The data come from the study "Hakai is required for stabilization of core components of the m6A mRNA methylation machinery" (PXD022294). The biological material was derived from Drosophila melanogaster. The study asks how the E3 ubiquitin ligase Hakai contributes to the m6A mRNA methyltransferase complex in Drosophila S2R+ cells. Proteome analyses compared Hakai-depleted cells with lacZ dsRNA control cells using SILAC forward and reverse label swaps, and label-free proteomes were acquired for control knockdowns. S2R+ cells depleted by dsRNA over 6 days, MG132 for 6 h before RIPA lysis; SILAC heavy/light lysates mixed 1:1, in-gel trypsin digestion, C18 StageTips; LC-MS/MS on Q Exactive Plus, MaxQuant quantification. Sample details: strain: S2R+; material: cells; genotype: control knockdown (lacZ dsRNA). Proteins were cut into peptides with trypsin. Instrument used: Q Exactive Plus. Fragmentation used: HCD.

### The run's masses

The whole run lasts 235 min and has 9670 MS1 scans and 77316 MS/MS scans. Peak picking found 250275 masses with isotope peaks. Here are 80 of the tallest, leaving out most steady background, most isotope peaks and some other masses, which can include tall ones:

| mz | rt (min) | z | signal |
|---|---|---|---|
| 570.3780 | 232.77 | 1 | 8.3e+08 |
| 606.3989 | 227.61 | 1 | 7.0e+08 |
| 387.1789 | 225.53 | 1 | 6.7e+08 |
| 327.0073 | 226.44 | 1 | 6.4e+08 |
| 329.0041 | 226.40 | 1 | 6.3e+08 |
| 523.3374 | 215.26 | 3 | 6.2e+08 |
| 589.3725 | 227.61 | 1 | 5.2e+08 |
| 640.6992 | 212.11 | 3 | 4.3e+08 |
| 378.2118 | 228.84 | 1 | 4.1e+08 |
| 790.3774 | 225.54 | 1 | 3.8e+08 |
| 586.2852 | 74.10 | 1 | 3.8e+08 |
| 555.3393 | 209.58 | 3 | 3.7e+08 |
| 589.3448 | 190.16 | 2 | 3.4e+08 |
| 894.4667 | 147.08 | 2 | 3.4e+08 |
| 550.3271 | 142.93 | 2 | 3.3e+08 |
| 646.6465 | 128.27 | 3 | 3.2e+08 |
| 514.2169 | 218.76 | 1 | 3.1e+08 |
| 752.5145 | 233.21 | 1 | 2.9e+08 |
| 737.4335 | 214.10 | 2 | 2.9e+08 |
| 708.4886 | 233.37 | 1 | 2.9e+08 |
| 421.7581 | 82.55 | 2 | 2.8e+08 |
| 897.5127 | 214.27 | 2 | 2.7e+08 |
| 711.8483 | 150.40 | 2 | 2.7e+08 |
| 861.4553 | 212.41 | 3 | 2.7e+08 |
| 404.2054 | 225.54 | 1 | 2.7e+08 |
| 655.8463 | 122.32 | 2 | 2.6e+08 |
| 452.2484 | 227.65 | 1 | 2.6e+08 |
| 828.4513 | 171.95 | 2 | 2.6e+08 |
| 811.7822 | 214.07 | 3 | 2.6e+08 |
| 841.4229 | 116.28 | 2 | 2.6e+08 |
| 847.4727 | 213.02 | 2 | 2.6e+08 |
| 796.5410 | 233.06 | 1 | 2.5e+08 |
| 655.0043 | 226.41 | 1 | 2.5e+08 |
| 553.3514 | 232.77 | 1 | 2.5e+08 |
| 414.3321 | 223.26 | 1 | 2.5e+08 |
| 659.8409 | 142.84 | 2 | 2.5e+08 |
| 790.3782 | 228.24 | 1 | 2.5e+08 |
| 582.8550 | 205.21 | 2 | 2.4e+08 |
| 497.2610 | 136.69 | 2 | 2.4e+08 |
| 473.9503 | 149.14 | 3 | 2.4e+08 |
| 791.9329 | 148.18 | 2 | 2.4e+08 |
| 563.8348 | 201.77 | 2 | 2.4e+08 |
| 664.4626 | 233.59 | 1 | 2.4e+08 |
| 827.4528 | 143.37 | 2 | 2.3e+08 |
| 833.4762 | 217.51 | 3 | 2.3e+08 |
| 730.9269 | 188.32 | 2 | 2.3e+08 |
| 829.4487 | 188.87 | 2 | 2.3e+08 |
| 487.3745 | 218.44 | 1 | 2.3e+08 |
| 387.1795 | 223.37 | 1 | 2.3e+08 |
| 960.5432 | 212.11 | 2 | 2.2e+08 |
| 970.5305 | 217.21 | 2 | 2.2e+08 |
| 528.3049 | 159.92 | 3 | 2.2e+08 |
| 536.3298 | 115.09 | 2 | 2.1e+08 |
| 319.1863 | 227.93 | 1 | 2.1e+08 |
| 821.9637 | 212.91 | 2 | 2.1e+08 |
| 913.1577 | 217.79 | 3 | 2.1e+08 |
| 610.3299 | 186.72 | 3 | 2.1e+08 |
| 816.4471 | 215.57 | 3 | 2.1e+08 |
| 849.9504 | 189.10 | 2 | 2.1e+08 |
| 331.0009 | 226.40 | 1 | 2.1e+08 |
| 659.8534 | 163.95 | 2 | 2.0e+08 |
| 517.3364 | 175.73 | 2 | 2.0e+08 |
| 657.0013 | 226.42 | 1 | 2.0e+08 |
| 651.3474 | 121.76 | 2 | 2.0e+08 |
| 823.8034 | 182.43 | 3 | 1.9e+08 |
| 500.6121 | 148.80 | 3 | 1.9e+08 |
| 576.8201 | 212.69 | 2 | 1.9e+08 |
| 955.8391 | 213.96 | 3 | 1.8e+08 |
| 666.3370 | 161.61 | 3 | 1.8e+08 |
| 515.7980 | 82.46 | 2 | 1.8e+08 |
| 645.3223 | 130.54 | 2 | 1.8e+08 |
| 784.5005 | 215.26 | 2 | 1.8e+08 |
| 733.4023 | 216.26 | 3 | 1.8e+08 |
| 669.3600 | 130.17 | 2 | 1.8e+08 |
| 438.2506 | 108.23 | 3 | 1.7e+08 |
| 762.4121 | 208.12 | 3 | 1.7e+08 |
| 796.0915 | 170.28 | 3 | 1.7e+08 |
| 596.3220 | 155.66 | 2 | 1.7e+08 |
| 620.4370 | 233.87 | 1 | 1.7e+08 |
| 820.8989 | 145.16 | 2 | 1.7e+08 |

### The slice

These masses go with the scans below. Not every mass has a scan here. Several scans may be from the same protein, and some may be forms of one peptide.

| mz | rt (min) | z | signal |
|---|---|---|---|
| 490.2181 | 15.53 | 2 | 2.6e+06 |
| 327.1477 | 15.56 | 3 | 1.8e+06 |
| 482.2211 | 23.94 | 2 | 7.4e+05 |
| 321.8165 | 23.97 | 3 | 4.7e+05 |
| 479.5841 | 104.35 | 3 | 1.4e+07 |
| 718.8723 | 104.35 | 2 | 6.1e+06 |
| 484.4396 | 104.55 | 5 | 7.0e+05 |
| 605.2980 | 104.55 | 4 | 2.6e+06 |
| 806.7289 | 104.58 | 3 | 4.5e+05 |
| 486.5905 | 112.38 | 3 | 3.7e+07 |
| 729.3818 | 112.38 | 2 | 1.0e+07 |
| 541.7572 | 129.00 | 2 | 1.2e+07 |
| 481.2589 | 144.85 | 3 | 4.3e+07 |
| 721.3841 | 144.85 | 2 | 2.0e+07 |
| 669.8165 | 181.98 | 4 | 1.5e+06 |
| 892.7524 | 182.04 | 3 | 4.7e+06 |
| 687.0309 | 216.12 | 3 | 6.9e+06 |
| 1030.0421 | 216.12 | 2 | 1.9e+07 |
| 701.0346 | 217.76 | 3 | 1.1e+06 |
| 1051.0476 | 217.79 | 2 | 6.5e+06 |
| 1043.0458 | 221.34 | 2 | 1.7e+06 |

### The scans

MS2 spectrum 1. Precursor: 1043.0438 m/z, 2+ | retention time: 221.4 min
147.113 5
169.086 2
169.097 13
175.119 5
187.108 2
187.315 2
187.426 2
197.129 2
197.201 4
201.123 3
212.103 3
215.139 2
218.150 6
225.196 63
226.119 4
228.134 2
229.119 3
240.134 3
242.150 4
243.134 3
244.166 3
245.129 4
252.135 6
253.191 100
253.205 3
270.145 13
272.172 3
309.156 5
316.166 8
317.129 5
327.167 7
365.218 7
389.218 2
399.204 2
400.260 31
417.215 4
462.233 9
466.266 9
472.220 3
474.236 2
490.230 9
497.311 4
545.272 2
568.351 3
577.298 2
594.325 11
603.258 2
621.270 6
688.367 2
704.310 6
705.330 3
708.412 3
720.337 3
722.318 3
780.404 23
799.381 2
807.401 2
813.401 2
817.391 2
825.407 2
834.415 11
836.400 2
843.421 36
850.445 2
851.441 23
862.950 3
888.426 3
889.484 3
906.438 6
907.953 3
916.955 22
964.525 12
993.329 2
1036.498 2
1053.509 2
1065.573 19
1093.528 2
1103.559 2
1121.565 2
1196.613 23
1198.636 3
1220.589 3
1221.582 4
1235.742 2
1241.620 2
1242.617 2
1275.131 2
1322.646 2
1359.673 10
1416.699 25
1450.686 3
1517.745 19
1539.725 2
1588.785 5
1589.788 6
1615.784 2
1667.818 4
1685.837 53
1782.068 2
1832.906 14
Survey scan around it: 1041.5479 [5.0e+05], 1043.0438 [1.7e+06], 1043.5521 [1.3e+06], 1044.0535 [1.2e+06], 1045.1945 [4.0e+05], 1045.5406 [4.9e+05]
Proposed sequence: [Delta:H(2)C(2)]-ILFPATGYMTLAWQTFAK
Probability correct: 80%
Marked peaks: 147.113 (y1); 169.097 (internal-PA); 197.129 (internal-TL-18); 201.123 (y2-17); 215.139 (internal-TL); 218.150 (y2); 225.196 (a2); 245.129 (internal-FP); 252.135 (internal-PAT-18); 253.191 (b2); 270.145 (internal-PAT); 316.166 (internal-FPA); 327.167 (internal-PATG); 365.218 (y3); 400.260 (b3); 417.215 (internal-FPAT); 466.266 (y4); 490.230 (internal-PATGY); 497.311 (b4); 568.351 (b5); 577.298 (y5-17); 594.325 (y5); 621.270 (internal-PATGYM); 708.412 (b7-18); 780.404 (y6); 834.415 (y7-17); 843.421 (y15^2+); 851.441 (y7); 889.484 (b8); 907.953 (y16-18^2+); 916.955 (y16^2+); 964.525 (y8); 1065.573 (y9); 1103.559 (b10-18); 1121.565 (b10); 1196.613 (y10); 1359.673 (y11); 1416.699 (y12); 1517.745 (y13); 1588.785 (y14); 1589.788 (y14 iso1); 1667.818 (y15-18); 1685.837 (y15); 1832.906 (y16)

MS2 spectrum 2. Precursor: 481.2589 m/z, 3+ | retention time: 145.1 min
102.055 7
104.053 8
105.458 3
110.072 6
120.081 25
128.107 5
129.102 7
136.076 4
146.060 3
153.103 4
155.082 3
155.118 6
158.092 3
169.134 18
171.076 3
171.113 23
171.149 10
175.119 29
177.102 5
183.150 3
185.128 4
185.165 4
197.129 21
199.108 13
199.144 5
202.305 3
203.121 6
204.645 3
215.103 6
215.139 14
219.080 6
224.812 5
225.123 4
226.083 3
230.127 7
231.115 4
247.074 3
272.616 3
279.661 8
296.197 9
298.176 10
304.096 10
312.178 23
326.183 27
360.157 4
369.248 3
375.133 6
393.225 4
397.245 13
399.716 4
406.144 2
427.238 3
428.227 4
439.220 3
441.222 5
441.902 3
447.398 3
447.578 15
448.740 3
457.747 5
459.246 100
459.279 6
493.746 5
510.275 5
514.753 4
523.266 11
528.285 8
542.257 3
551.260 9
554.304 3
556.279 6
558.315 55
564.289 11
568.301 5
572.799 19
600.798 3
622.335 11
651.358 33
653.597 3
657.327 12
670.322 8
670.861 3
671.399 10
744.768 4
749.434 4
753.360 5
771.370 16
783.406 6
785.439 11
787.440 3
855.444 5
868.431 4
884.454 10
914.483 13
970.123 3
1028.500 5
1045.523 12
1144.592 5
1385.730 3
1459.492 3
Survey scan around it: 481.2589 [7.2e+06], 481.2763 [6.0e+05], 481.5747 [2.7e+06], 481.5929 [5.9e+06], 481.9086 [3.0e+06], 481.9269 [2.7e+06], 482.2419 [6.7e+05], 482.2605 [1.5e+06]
Proposed sequence: TPVVMENLVFHR
Probability correct: 99%
Marked peaks: 102.055 (imm(E)); 104.053 (imm(M)); 110.072 (imm(H)); 120.081 (imm(F)); 158.092 (y1-17); 169.134 (internal-PV-28); 171.113 (a2); 171.149 (internal-VV-28); 175.119 (y1); 197.129 (internal-PV); 199.108 (b2); 199.144 (internal-VV); 203.121 (internal-VM-28); 230.127 (y3^2+); 231.115 (internal-VM); 279.661 (y4^2+); 296.197 (internal-PVV); 298.176 (b3); 312.178 (y2); 360.157 (internal-VME); 369.248 (a4); 375.133 (internal-MEN); 393.225 (y6^2+); 397.245 (b4); 427.238 (internal-PVVM); 447.578 (y11^3+); 448.740 (y7-18^2+); 457.747 (y7^2+); 459.246 (y3); 510.275 (b5-18); 514.753 (y8-17^2+); 523.266 (y8^2+); 528.285 (b5); 556.279 (internal-PVVME); 558.315 (y4); 564.289 (y9-17^2+); 572.799 (y9^2+); 622.335 (y10^2+); 657.327 (b6); 670.322 (internal-PVVMEN); 670.861 (y11^2+); 671.399 (y5); 753.360 (b7-18); 771.370 (b7); 785.439 (y6); 884.454 (b8); 914.483 (y7); 1028.500 (y8-17); 1045.523 (y8); 1144.592 (y9)
Probably co-isolated: ELVDMGFPIEHR (3+), giving 441.222 (y3); 554.304 (y4); 651.358 (y5); 855.444 (y7)

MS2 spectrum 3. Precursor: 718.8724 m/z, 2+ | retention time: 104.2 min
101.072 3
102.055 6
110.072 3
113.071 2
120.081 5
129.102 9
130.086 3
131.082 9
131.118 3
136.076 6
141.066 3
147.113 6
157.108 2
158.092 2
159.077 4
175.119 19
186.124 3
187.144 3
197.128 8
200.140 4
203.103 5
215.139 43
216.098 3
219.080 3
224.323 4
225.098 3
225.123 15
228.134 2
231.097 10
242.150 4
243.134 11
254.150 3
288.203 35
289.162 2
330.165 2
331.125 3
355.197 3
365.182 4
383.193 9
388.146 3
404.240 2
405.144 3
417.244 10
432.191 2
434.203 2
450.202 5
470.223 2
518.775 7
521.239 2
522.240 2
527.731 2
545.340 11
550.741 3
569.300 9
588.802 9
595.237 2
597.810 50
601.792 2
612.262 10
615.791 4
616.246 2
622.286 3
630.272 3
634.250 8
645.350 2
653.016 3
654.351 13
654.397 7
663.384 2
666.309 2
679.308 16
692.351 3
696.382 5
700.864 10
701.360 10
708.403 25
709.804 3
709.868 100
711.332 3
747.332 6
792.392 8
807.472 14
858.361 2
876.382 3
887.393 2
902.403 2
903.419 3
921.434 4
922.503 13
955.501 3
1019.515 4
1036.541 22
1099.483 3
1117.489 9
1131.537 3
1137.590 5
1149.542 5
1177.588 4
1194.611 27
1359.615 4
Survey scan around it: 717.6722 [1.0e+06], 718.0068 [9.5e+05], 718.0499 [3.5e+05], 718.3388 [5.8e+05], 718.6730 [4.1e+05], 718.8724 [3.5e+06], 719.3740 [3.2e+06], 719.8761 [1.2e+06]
Proposed sequence: ELGTNDVYKELR
Probability correct: 99%
Marked peaks: 102.055 (a1); 131.082 (internal-GT-28); 136.076 (imm(Y)); 141.066 (internal-GT-18); 157.108 (y1-18); 158.092 (y1-17); 159.077 (internal-GT); 175.119 (y1); 215.139 (a2); 216.098 (internal-TN); 225.123 (b2-18); 243.134 (b2); 288.203 (y2); 331.125 (internal-TND); 383.193 (b4-18); 388.146 (internal-GTND); 404.240 (y6^2+); 417.244 (y3); 518.775 (y8^2+); 545.340 (y4); 569.300 (y9^2+); 588.802 (y10-18^2+); 597.810 (y10^2+); 612.262 (b6-18); 630.272 (b6); 645.350 (y11-18^2+); 654.351 (y11^2+); 708.403 (y5); 709.868 (parent-18^2+); 711.332 (b7-18); 807.472 (y6); 922.503 (y7); 1019.515 (y8-17); 1036.541 (y8); 1131.537 (b10-18); 1137.590 (y9); 1149.542 (b10); 1177.588 (y10-17); 1194.611 (y10)

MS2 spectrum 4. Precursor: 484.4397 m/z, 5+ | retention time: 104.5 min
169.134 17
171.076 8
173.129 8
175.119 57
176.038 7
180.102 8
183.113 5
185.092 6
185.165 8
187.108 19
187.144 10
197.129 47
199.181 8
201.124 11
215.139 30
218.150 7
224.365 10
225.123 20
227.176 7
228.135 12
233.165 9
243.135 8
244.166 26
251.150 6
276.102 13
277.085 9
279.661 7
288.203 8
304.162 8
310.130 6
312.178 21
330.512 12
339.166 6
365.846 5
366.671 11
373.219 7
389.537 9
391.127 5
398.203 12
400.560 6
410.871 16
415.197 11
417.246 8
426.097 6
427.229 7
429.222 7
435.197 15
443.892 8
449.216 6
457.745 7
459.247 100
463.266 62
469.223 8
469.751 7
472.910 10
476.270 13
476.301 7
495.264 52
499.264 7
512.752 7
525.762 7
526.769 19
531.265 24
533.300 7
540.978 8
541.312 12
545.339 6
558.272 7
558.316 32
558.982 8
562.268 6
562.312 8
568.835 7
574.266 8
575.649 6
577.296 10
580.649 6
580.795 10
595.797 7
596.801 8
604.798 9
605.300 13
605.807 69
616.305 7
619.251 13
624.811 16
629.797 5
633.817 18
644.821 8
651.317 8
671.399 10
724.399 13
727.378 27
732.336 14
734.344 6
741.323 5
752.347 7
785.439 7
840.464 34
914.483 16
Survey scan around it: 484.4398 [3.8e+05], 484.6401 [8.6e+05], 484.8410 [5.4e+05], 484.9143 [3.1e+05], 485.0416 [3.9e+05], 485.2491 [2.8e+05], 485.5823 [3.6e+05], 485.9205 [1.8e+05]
Against scan 2, the neutral mass is about 976.41 Da heavier. The peaks in common include that scan's y2, y3, y4, y4^2+, y5, y6, y7 and y7^2+.
Proposed sequence: M[Oxidation]QGSEFHKTPVVM[Oxidation]ENLVFHR
Probability correct: 99%
Marked peaks: 175.119 (y1); 276.102 (b2); 279.661 (y4^2+); 312.178 (y2); 391.127 (internal-M[Oxidation]EN); 457.745 (y7^2+); 459.247 (y3); 499.264 (y8-64^2+); 531.265 (y8^2+); 558.316 (y4); 580.795 (y9^2+); 605.300 (parent^4+); 629.797 (b11^2+); 671.399 (y5); 785.439 (y6); 914.483 (y7)

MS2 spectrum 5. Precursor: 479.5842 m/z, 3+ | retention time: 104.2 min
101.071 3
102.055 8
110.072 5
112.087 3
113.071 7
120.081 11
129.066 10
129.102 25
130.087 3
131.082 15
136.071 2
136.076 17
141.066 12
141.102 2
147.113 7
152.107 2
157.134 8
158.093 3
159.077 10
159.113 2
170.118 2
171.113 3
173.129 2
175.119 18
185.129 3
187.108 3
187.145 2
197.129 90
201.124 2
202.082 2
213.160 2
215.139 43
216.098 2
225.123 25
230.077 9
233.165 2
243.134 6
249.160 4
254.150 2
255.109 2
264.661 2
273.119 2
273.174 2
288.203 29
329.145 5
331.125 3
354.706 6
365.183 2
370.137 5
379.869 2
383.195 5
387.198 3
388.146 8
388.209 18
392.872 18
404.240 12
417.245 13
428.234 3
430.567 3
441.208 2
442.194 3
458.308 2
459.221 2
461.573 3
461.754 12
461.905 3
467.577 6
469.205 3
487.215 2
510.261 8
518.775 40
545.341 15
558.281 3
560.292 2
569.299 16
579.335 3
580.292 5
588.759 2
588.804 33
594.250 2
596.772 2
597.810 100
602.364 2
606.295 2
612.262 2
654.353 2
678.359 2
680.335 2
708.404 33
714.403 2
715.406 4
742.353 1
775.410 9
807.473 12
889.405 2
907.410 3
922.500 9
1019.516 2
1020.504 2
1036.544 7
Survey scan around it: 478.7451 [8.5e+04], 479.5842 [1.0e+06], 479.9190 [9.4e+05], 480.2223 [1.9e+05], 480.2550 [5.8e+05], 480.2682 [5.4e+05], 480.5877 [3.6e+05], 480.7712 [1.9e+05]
Same neutral mass as scan 3, at another charge and at about the same time. Recurring here: that scan's y6, y6^2+, y7, y8, y8^2+, y9^2+, y10^2+ and y11^2+.
Proposed sequence: ELGTNDVYKELR
Probability correct: 99%
Marked peaks: 102.055 (a1); 112.087 (imm(R-17)); 131.082 (internal-GT-28); 136.076 (imm(Y)); 141.066 (internal-GT-18); 158.093 (y1-17); 159.077 (internal-GT); 171.113 (internal-LG); 175.119 (y1); 202.082 (internal-ND-28); 215.139 (a2); 216.098 (internal-TN); 225.123 (b2-18); 230.077 (internal-ND); 243.134 (b2); 255.109 (internal-GTN-18); 264.661 (y4-17^2+); 273.119 (internal-GTN); 273.174 (y4^2+); 288.203 (y2); 329.145 (internal-NDV); 331.125 (internal-TND); 354.706 (y5^2+); 379.869 (y9^3+); 383.195 (b4-18); 388.146 (internal-GTND); 404.240 (y6^2+); 417.245 (y3); 461.754 (y7^2+); 510.261 (y8-17^2+); 518.775 (y8^2+); 545.341 (y4); 560.292 (y9-18^2+); 569.299 (y9^2+); 588.804 (y10-18^2+); 597.810 (y10^2+); 612.262 (b6-18); 654.353 (y11^2+); 708.404 (y5); 807.473 (y6); 922.500 (y7); 1019.516 (y8-17); 1020.504 (b9); 1036.544 (y8)

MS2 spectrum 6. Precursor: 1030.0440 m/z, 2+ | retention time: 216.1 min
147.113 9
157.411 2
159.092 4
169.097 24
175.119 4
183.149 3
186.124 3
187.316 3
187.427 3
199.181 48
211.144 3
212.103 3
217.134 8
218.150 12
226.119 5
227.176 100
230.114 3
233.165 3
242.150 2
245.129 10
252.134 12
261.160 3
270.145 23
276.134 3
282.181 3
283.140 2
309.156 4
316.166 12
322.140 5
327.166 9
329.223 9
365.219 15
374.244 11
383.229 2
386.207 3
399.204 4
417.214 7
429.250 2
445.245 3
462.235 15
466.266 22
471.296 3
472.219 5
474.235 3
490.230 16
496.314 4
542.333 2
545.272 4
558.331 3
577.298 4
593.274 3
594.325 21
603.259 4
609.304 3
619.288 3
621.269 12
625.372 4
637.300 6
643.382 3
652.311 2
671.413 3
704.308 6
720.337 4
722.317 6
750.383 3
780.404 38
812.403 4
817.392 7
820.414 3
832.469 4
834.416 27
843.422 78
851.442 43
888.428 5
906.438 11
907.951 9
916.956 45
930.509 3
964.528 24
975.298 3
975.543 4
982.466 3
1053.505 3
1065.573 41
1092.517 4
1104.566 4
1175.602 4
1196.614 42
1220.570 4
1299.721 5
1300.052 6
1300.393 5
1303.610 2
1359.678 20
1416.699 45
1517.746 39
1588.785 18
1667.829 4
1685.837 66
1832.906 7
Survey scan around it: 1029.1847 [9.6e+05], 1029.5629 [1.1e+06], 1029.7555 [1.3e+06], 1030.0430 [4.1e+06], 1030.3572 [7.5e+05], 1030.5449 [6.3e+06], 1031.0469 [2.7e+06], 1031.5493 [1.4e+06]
Proposed sequence: ILFPATGYMTLAWQTFAK
Probability correct: 99%
Marked peaks: 147.113 (y1); 159.092 (imm(W)); 169.097 (internal-PA); 199.181 (a2); 212.103 (internal-QT-18); 217.134 (internal-FP-28); 218.150 (y2); 227.176 (b2); 230.114 (internal-QT); 233.165 (internal-LF-28); 245.129 (internal-FP); 252.134 (internal-PAT-18); 261.160 (internal-LF); 270.145 (internal-PAT); 316.166 (internal-FPA); 322.140 (internal-TGY); 327.166 (internal-PATG); 365.219 (y3); 374.244 (b3); 417.214 (internal-FPAT); 429.250 (internal-LFPA); 466.266 (y4); 471.296 (b4); 490.230 (internal-PATGY); 542.333 (b5); 577.298 (y5-17); 594.325 (y5); 621.269 (internal-PATGYM); 625.372 (b6-18); 643.382 (b6); 780.404 (y6); 834.416 (y7-17); 843.422 (y15^2+); 851.442 (y7); 907.951 (y16-18^2+); 916.956 (y16^2+); 964.528 (y8); 1065.573 (y9); 1196.614 (y10); 1359.678 (y11); 1416.699 (y12); 1517.746 (y13); 1588.785 (y14); 1667.829 (y15-18); 1685.837 (y15); 1832.906 (y16)

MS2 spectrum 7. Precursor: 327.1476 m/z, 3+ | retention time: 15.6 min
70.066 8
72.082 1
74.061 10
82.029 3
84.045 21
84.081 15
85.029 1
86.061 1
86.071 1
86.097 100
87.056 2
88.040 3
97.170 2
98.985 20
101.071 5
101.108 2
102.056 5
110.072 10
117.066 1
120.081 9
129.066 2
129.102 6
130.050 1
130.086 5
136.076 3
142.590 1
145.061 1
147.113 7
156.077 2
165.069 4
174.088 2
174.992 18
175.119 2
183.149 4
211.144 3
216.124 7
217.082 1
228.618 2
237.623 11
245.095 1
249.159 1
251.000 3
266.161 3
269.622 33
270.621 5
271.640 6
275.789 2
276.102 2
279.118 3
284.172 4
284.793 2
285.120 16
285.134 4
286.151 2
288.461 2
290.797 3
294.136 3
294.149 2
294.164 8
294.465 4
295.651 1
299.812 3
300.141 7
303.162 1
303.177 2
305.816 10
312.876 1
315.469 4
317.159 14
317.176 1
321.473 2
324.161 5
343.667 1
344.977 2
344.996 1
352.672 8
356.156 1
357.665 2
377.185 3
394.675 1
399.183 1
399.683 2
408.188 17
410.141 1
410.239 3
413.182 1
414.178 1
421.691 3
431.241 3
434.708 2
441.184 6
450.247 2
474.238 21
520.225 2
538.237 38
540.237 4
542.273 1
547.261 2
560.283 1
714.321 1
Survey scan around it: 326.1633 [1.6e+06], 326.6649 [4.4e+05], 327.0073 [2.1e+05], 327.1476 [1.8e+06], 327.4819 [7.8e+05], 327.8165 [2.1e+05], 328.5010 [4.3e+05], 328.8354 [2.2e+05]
Proposed sequence: M[Oxidation]QGSEFHK
Probability correct: 99%
Marked peaks: 74.061 (y1^2+); 84.045 (imm(E-18)); 84.081 (imm(K-17)); 101.071 (imm(Q)); 101.108 (imm(K)); 102.056 (imm(E)); 110.072 (imm(H)); 120.081 (imm(F)); 129.102 (y1-18); 130.086 (y1-17); 142.590 (y2^2+); 147.113 (y1); 216.124 (y3^2+); 266.161 (y2-18); 271.640 (y4-18^2+); 276.102 (b2); 284.172 (y2); 305.816 (parent-64^3+); 321.473 (parent-17^3+); 324.161 (y5^2+); 343.667 (y6-18^2+); 352.672 (y6^2+); 356.156 (b4-64); 408.188 (y7-17^2+); 431.241 (y3); 542.273 (y4-18); 560.283 (y4)

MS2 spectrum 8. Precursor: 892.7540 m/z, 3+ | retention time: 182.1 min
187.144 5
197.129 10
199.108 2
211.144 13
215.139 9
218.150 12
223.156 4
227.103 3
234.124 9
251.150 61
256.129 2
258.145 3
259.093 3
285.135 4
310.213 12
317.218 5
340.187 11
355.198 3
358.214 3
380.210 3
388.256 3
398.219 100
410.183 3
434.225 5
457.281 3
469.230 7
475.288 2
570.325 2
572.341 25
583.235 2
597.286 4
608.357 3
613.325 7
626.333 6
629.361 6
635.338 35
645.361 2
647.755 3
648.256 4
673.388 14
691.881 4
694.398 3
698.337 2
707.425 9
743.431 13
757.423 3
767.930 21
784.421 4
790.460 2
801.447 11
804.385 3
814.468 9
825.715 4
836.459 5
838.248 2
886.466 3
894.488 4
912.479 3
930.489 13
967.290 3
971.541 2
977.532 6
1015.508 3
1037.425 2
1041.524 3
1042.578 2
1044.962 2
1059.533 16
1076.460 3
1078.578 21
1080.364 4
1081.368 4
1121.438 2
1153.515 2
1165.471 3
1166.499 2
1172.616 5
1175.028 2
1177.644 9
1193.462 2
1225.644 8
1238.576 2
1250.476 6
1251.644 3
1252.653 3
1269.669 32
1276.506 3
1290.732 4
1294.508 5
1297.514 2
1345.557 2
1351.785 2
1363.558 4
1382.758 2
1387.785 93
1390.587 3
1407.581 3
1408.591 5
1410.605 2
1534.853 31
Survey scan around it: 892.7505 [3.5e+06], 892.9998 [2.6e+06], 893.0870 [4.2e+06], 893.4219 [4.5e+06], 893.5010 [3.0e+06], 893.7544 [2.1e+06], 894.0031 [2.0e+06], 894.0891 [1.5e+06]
Proposed sequence: ITIPESIDNEELPLEEQTPSAVAK and an iron(III) ion in place of three protons (+52.911 Da), position not fixed by the fragments
Probability correct: 90%
Marked peaks: 187.144 (a2); 197.129 (b2-18); 215.139 (b2); 218.150 (y2); 256.129 (internal-PSA); 258.145 (internal-SAV); 310.213 (b3-18); 317.218 (y3); 340.187 (internal-ELP); 355.198 (internal-PSAV); 388.256 (y4); 457.281 (y5-18); 469.230 (internal-EELP); 475.288 (y5); 572.341 (y6); 597.286 (internal-PLEEQ); 626.333 (y12-18^2+); 635.338 (y12^2+); 673.388 (y7); 691.881 (y13^2+); 698.337 (internal-PLEEQT); 784.421 (y8-17); 801.447 (y8); 912.479 (y9-18); 930.489 (y9); 1041.524 (y10-18); 1059.533 (y10); 1166.499 (y21-17^2+); 1172.616 (y11); 1175.028 (y21^2+); 1252.653 (y12-17); 1269.669 (y12); 1294.508 (b11); 1382.758 (y13); 1407.581 (b12); 1408.591 (b12 iso1)

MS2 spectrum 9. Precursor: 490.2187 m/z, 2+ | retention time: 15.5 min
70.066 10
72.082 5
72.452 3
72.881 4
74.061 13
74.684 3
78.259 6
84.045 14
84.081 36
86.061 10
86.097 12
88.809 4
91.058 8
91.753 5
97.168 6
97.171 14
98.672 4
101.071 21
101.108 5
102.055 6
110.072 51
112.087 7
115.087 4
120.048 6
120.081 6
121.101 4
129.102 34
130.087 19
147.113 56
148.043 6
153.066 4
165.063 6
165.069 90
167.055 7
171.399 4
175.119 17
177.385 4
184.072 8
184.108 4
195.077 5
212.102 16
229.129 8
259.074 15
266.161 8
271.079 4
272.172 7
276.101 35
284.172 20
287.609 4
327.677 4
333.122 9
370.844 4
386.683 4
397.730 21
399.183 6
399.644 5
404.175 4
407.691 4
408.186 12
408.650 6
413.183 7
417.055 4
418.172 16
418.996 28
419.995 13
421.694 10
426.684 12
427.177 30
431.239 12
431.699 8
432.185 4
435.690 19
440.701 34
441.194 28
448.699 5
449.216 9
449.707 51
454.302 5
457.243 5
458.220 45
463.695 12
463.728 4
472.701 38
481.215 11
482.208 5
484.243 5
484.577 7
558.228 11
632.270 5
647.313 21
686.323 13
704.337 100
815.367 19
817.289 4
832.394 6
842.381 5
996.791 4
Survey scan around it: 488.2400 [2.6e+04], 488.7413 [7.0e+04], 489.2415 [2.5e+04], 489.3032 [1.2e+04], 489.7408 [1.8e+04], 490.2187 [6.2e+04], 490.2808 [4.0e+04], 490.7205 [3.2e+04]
Same neutral mass as scan 7, at another charge and at about the same time. The peaks in common include that scan's b2, y1, y2 and y3.
Proposed sequence: M[Oxidation]QGSEFHK
Probability correct: 99%
Marked peaks: 84.045 (imm(E-18)); 84.081 (imm(K-17)); 101.071 (imm(Q)); 101.108 (imm(K)); 102.055 (imm(E)); 110.072 (imm(H)); 120.048 (a1); 120.081 (imm(F)); 129.102 (y1-18); 130.087 (y1-17); 147.113 (y1); 212.102 (b2-64); 259.074 (b2-17); 266.161 (y2-18); 276.101 (b2); 284.172 (y2); 333.122 (b3); 407.691 (y7-18^2+); 408.186 (y7-17^2+); 408.650 (b7-17^2+); 431.239 (y3); 458.220 (parent-64^2+); 481.215 (parent-18^2+); 632.270 (b6-64); 647.313 (y5); 686.323 (y6-18); 704.337 (y6); 815.367 (y7-17); 832.394 (y7)

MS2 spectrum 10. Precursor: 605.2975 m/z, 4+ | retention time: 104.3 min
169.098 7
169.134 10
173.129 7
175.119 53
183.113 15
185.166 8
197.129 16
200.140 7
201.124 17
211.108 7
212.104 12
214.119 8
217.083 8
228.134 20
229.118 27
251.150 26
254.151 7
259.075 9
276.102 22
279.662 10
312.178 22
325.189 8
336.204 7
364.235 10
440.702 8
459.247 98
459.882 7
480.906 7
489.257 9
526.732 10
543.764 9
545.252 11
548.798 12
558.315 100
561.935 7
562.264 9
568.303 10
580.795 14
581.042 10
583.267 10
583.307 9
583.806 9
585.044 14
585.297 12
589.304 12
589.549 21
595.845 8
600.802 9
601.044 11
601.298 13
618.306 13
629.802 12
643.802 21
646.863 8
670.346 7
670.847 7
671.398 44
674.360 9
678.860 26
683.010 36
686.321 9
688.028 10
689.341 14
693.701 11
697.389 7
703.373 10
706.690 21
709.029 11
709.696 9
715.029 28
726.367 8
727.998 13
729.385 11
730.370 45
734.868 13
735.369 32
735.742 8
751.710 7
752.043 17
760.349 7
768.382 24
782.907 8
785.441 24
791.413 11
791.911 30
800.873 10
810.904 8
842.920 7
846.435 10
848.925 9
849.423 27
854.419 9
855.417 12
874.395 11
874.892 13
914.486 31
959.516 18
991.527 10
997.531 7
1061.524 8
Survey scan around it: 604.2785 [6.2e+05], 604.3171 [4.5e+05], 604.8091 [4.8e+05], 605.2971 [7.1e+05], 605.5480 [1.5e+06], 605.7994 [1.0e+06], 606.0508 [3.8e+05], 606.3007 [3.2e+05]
Same neutral mass as scan 4, in a different charge state and at about the same time. Shared peaks include scan 4's y2, y3, y4, y4^2+, y5, y6, y7 and y9^2+.
Proposed sequence: M[Oxidation]QGSEFHKTPVVM[Oxidation]ENLVFHR
Probability correct: 99%
Marked peaks: 175.119 (y1); 212.104 (b2-64); 259.075 (b2-17); 276.102 (b2); 279.662 (y4^2+); 312.178 (y2); 336.204 (y5^2+); 459.247 (y3); 545.252 (b14^3+); 548.798 (y9-64^2+); 558.315 (y4); 580.795 (y9^2+); 583.267 (b15^3+); 589.304 (parent-64^4+); 589.549 (parent-64^4+ iso1); 600.802 (parent-18^4+); 601.044 (parent-17^4+); 601.298 (parent-17^4+ iso1); 629.802 (b11^2+); 646.863 (y11-64^2+); 670.346 (y11-17^2+); 670.847 (y11-17^2+ iso1); 671.398 (y5); 678.860 (y11^2+); 686.321 (internal-PVVM[Oxidation]EN); 697.389 (y12-64^2+); 715.029 (y18^3+); 729.385 (y12^2+); 785.441 (y6); 874.395 (b15^2+); 874.892 (b15^2+ iso1); 914.486 (y7); 1061.524 (y8)

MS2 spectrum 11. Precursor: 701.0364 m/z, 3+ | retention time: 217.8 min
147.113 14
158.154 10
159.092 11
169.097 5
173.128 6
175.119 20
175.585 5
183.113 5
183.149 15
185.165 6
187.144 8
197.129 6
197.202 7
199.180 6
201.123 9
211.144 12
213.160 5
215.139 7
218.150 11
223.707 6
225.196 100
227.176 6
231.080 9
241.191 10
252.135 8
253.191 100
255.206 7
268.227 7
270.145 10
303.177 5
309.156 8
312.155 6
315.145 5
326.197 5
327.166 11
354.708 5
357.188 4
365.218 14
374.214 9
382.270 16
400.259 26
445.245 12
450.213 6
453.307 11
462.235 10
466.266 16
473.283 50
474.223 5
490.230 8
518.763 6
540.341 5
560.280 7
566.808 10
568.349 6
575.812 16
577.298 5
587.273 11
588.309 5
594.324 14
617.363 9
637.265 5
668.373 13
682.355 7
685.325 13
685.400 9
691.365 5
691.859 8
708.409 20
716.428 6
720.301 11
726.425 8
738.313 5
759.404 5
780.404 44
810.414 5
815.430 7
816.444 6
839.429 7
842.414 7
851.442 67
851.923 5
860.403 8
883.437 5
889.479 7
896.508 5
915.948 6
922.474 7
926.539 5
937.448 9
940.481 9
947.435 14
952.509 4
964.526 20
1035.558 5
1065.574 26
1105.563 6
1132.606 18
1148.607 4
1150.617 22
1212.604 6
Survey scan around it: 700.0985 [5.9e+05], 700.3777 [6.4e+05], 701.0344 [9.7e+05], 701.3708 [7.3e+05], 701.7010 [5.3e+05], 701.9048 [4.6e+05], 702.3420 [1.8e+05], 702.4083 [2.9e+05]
Compared with scan 6, the neutral mass is about 42.01 Da heavier. Recurring here: that scan's y2, y3, y4, y5, y6, y7, y8 and y9.
Proposed sequence: [Delta:H(2)C(2)]-ILFPATGYM[Oxidation]TLAWQTFAK
Probability correct: 85%
Marked peaks: 147.113 (y1); 159.092 (imm(W)); 169.097 (internal-PA); 183.113 (y3^2+); 187.144 (internal-TL-28); 197.129 (internal-TL-18); 201.123 (y2-17); 215.139 (internal-TL); 218.150 (y2); 225.196 (a2); 252.135 (internal-PAT-18); 253.191 (b2); 270.145 (internal-PAT); 315.145 (internal-WQ); 327.166 (internal-PATG); 365.218 (y3); 400.259 (b3); 466.266 (y4); 490.230 (internal-PATGY); 568.349 (b5); 577.298 (y5-17); 594.324 (y5); 637.265 (internal-PATGYM[Oxidation]); 708.409 (b7-18); 726.425 (b7); 780.404 (y6); 842.414 (y15-18^2+); 851.442 (y7); 889.479 (b8); 915.948 (y16-18^2+); 964.526 (y8); 1065.574 (y9); 1148.607 (y10-64); 1212.604 (y10)

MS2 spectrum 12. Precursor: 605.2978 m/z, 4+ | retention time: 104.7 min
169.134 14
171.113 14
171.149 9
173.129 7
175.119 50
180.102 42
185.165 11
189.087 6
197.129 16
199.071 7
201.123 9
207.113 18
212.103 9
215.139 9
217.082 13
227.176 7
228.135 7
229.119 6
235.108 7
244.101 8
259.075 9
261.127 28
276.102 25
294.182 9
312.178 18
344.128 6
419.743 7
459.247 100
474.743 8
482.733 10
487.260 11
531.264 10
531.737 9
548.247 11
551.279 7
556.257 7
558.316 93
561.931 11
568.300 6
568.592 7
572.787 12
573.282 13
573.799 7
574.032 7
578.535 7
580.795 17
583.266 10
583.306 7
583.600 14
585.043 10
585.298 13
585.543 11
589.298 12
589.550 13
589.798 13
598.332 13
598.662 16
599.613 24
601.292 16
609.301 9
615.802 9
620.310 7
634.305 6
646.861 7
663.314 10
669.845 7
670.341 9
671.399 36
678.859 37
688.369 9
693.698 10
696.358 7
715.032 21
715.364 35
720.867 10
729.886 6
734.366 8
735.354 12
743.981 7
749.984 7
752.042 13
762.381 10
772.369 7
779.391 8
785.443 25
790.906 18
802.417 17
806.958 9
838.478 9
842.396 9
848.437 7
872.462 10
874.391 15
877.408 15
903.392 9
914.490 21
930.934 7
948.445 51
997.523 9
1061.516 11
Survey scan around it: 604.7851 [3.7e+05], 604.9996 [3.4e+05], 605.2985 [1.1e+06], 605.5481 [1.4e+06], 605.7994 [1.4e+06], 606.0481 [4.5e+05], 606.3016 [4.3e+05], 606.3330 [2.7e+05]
The same neutral mass as scan 4, in a different charge state and at about the same time. Shared peaks include scan 4's y2, y3, y4, y5, y6, y7, y8^2+ and y9^2+.
Proposed sequence: M[Oxidation]QGSEFHKTPVVM[Oxidation]ENLVFHR
Probability correct: 99%
Marked peaks: 175.119 (y1); 212.103 (b2-64); 259.075 (b2-17); 276.102 (b2); 312.178 (y2); 459.247 (y3); 531.264 (y8^2+); 531.737 (b9^2+); 558.316 (y4); 580.795 (y9^2+); 583.266 (b15^3+); 583.600 (b15^3+ iso1); 589.298 (parent-64^4+); 589.550 (parent-64^4+ iso1); 589.798 (parent-64^4+ iso2); 646.861 (y11-64^2+); 670.341 (y11-17^2+); 671.399 (y5); 678.859 (y11^2+); 715.032 (y18^3+); 715.364 (y18^3+ iso1); 720.867 (y12-17^2+); 785.443 (y6); 874.391 (b15^2+); 914.490 (y7); 930.934 (b16^2+); 997.523 (y8-64); 1061.516 (y8)

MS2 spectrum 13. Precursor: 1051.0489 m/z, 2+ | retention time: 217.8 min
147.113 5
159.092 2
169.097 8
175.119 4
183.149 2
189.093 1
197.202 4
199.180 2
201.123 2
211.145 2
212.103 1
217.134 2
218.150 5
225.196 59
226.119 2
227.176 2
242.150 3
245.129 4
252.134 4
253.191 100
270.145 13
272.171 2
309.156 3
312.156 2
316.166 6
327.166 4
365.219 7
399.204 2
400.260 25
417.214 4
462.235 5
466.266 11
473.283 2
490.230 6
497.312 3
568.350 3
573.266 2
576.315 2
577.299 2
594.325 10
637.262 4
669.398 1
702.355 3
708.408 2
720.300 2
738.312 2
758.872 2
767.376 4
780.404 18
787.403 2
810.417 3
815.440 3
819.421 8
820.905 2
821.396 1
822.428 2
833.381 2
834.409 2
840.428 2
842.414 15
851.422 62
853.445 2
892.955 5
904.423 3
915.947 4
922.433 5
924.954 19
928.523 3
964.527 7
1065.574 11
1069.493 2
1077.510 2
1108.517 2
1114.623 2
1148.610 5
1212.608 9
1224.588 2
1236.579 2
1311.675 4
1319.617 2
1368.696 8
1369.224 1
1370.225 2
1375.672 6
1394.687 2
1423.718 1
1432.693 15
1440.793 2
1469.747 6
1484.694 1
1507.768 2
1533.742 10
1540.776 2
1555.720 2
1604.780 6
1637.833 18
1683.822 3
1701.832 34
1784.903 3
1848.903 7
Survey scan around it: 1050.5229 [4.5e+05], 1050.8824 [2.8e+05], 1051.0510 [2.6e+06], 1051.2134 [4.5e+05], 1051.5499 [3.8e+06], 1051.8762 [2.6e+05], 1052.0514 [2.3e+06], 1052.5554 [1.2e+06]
The same neutral mass as scan 11, at another charge and at about the same time. Shared peaks include that scan's y2, y3, y4, y5, y6, y8, y9 and y10.
Proposed sequence: [Delta:H(2)C(2)]-ILFPATGYM[Oxidation]TLAWQTFAK
Probability correct: 75%
Marked peaks: 147.113 (y1); 159.092 (imm(W)); 169.097 (internal-PA); 201.123 (y2-17); 217.134 (internal-FP-28); 218.150 (y2); 225.196 (a2); 245.129 (internal-FP); 252.134 (internal-PAT-18); 253.191 (b2); 270.145 (internal-PAT); 316.166 (internal-FPA); 327.166 (internal-PATG); 365.219 (y3); 400.260 (b3); 417.214 (internal-FPAT); 466.266 (y4); 490.230 (internal-PATGY); 497.312 (b4); 568.350 (b5); 576.315 (y5-18); 577.299 (y5-17); 594.325 (y5); 637.262 (internal-PATGYM[Oxidation]); 669.398 (b6); 708.408 (b7-18); 767.376 (y13^2+); 780.404 (y6); 819.421 (y15-64^2+); 834.409 (y7-17); 842.414 (y15-18^2+); 851.422 (y15^2+); 892.955 (y16-64^2+); 915.947 (y16-18^2+); 924.954 (y16^2+); 964.527 (y8); 1065.574 (y9); 1148.610 (y10-64); 1212.608 (y10); 1311.675 (y11-64); 1368.696 (y12-64); 1375.672 (y11); 1432.693 (y12); 1469.747 (y13-64); 1507.768 (b13); 1533.742 (y13); 1540.776 (y14-64); 1604.780 (y14); 1637.833 (y15-64); 1683.822 (y15-18); 1701.832 (y15); 1784.903 (y16-64); 1848.903 (y16)

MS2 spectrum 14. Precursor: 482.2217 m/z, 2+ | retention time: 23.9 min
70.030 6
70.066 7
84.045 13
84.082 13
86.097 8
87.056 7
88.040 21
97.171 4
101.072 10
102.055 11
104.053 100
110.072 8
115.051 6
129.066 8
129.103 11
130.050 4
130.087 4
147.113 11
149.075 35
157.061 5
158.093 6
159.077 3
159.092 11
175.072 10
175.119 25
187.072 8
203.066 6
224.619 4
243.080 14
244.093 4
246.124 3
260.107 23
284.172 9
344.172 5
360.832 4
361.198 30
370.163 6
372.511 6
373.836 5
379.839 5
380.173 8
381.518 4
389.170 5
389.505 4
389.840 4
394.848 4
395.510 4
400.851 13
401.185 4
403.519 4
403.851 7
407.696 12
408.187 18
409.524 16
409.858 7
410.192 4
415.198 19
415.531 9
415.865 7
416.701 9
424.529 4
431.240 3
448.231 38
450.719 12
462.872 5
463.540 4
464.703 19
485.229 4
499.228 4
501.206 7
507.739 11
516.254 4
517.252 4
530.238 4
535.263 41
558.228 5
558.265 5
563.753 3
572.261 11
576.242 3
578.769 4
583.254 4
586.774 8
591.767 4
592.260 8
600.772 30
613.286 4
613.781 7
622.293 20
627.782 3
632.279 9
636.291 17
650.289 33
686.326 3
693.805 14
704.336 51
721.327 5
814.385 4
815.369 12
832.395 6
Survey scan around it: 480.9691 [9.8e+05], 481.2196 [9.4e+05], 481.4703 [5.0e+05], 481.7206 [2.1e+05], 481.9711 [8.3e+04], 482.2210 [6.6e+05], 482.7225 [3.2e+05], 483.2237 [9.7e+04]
Compared with scan 7, the neutral mass is about 15.99 Da lighter. The peaks in common include scan 7's y1, y2 and y3. Moved by the same mass: scan 7's b2 to 260.107.
Proposed sequence: MQGSEFHK
Probability correct: 99%
Marked peaks: 84.045 (imm(E-18)); 84.082 (imm(K-17)); 101.072 (imm(Q)); 102.055 (imm(E)); 104.053 (imm(M)); 110.072 (imm(H)); 129.103 (y1-18); 130.087 (y1-17); 147.113 (y1); 243.080 (b2-17); 260.107 (b2); 284.172 (y2); 407.696 (y7-18^2+); 408.187 (y7-17^2+); 416.701 (y7^2+); 431.240 (y3); 501.206 (internal-SEFH); 686.326 (y6-18); 704.336 (y6); 814.385 (y7-18); 815.369 (y7-17); 832.395 (y7)

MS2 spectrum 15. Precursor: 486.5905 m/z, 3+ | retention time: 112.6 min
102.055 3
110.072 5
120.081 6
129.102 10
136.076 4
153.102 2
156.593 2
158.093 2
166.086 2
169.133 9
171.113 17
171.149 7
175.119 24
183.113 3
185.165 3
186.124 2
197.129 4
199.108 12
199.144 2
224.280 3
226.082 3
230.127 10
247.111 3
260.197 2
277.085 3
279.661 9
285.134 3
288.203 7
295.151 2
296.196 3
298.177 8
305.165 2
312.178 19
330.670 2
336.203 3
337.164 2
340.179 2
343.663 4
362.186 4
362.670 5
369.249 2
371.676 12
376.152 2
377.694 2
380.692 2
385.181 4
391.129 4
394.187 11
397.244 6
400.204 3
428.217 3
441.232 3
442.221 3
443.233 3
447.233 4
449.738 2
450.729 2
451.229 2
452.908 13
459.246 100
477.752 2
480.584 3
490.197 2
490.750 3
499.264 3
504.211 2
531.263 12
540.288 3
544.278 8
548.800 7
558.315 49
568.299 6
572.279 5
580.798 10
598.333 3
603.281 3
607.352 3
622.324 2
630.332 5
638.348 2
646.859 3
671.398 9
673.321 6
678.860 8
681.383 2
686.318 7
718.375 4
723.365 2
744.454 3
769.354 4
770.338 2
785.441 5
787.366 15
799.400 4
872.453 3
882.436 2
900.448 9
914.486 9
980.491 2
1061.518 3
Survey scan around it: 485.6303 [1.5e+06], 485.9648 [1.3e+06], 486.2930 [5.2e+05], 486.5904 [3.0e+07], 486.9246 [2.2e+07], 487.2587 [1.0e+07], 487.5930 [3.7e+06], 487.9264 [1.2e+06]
Against scan 2, this peptide measures about 15.99 Da heavier. Shared peaks include scan 2's y2, y3, y3^2+, y4, y4^2+, y5, y6 and y7. Moved by the same mass: that scan's b5 to 544.278, b6 to 673.321, b7 to 787.366, b8 to 900.448, y8 to 1061.518.
Proposed sequence: TPVVM[Oxidation]ENLVFHR
Probability correct: 99%
Marked peaks: 102.055 (imm(E)); 110.072 (imm(H)); 120.081 (imm(F)); 156.593 (y2^2+); 158.093 (y1-17); 169.133 (internal-PV-28); 171.113 (a2); 171.149 (internal-VV-28); 175.119 (y1); 197.129 (internal-PV); 199.108 (b2); 199.144 (internal-VV); 230.127 (y3^2+); 247.111 (internal-VM[Oxidation]); 277.085 (internal-M[Oxidation]E); 279.661 (y4^2+); 285.134 (internal-FH); 295.151 (y2-17); 296.196 (internal-PVV); 298.177 (b3); 312.178 (y2); 336.203 (y5^2+); 369.249 (a4); 376.152 (internal-VM[Oxidation]E); 391.129 (internal-M[Oxidation]EN); 397.244 (b4); 441.232 (y3-18); 442.221 (y3-17); 443.233 (internal-PVVM[Oxidation]); 452.908 (y11^3+); 459.246 (y3); 480.584 (parent-18^3+); 490.197 (internal-VM[Oxidation]EN); 499.264 (y8-64^2+); 504.211 (internal-M[Oxidation]ENL); 531.263 (y8^2+); 544.278 (b5); 548.800 (y9-64^2+); 558.315 (y4); 572.279 (y9-17^2+); 580.798 (y9^2+); 598.333 (y10-64^2+); 630.332 (y10^2+); 646.859 (y11-64^2+); 671.398 (y5); 673.321 (b6); 678.860 (y11^2+); 686.318 (internal-PVVM[Oxidation]EN); 723.365 (b7-64); 769.354 (b7-18); 770.338 (b7-17); 785.441 (y6); 787.366 (b7); 872.453 (a8); 882.436 (b8-18); 900.448 (b8); 914.486 (y7); 1061.518 (y8)

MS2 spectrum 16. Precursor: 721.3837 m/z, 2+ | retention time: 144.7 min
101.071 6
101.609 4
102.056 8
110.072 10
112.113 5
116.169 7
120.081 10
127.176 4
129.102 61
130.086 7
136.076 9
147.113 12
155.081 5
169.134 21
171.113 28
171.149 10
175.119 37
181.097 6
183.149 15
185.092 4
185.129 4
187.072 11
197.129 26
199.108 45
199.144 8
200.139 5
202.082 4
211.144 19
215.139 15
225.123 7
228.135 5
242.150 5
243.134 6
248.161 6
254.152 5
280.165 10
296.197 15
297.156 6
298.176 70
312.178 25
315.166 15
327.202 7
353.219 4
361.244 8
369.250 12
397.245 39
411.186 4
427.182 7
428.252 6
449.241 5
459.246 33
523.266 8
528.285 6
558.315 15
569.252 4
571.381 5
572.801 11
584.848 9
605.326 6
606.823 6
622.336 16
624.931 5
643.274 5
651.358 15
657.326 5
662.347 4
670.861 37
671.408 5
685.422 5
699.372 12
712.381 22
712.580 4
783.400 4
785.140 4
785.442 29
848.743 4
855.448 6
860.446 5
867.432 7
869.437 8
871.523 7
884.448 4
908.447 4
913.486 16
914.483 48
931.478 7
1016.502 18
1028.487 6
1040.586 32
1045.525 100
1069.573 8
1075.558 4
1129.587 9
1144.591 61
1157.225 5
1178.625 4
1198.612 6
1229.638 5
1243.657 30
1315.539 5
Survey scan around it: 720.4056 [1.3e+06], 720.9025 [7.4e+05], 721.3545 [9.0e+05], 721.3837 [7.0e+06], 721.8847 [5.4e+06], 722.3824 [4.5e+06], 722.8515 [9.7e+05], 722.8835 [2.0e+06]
Same neutral mass as scan 2, at another charge and at about the same time. Shared peaks include scan 2's y6, y7, y8, y8^2+, y9, y9^2+, y10^2+ and y11^2+.
Proposed sequence: TPVVMENLVFHR
Probability correct: 99%
Marked peaks: 102.056 (imm(E)); 110.072 (imm(H)); 120.081 (imm(F)); 169.134 (internal-PV-28); 171.113 (a2); 171.149 (internal-VV-28); 175.119 (y1); 181.097 (b2-18); 197.129 (internal-PV); 199.108 (b2); 199.144 (internal-VV); 200.139 (internal-NL-28); 228.135 (internal-NL); 280.165 (b3-18); 296.197 (internal-PVV); 298.176 (b3); 312.178 (y2); 327.202 (internal-NLV); 369.250 (a4); 397.245 (b4); 459.246 (y3); 523.266 (y8^2+); 528.285 (b5); 558.315 (y4); 572.801 (y9^2+); 622.336 (y10^2+); 657.326 (b6); 662.347 (y11-17^2+); 670.861 (y11^2+); 712.381 (parent-18^2+); 785.442 (y6); 867.432 (b8-17); 884.448 (b8); 914.483 (y7); 1045.525 (y8); 1144.591 (y9); 1243.657 (y10)

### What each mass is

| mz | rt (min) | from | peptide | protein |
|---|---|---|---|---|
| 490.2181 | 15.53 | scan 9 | M[Oxidation]QGSEFHK | FASN1 |
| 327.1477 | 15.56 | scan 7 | M[Oxidation]QGSEFHK | FASN1 |
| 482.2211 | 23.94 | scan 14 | MQGSEFHK | FASN1 |
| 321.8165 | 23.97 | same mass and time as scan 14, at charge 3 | MQGSEFHK | FASN1 |
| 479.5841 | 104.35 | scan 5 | ELGTNDVYKELR | FASN1 |
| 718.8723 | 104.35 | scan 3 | ELGTNDVYKELR | FASN1 |
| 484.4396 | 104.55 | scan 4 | M[Oxidation]QGSEFHKTPVVM[Oxidation]ENLVFHR | FASN1 |
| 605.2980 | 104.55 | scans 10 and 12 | M[Oxidation]QGSEFHKTPVVM[Oxidation]ENLVFHR | FASN1 |
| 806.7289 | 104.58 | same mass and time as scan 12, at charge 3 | M[Oxidation]QGSEFHKTPVVM[Oxidation]ENLVFHR | FASN1 |
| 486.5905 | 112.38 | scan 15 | TPVVM[Oxidation]ENLVFHR | FASN1 |
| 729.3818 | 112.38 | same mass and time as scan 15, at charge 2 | TPVVM[Oxidation]ENLVFHR | FASN1 |
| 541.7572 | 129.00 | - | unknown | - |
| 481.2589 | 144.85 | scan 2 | TPVVMENLVFHR | FASN1 |
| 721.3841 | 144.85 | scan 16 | TPVVMENLVFHR | FASN1 |
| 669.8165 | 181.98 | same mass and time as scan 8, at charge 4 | ITIPESIDNEELPLEEQTPSAVAK + an iron(III) ion in place of three protons (+52.911 Da) (site open) | FASN1 |
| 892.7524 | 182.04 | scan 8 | ITIPESIDNEELPLEEQTPSAVAK plus an iron(III) ion in place of three protons (+52.911 Da), site not determined | FASN1 |
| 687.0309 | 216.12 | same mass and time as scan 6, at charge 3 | ILFPATGYMTLAWQTFAK | FASN1 |
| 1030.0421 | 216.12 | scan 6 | ILFPATGYMTLAWQTFAK | FASN1 |
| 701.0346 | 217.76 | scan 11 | [Delta:H(2)C(2)]-ILFPATGYM[Oxidation]TLAWQTFAK | FASN1 |
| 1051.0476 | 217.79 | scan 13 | [Delta:H(2)C(2)]-ILFPATGYM[Oxidation]TLAWQTFAK (uncertain) | FASN1, if the peptide is right |
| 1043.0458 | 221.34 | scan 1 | [Delta:H(2)C(2)]-ILFPATGYMTLAWQTFAK (uncertain) | FASN1, if the peptide is right |

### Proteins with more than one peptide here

- Scans 2, 3, 4, 5, 6, 7, 8, 9, 10, 11, 12, 14, 15 and 16: 6 peptides of Fatty acid synthase (FASN1, B7Z001). These scans cover residues 1019-1056 and 1093-1128 of its 2540 residues. Scans 1 and 13 may belong here too.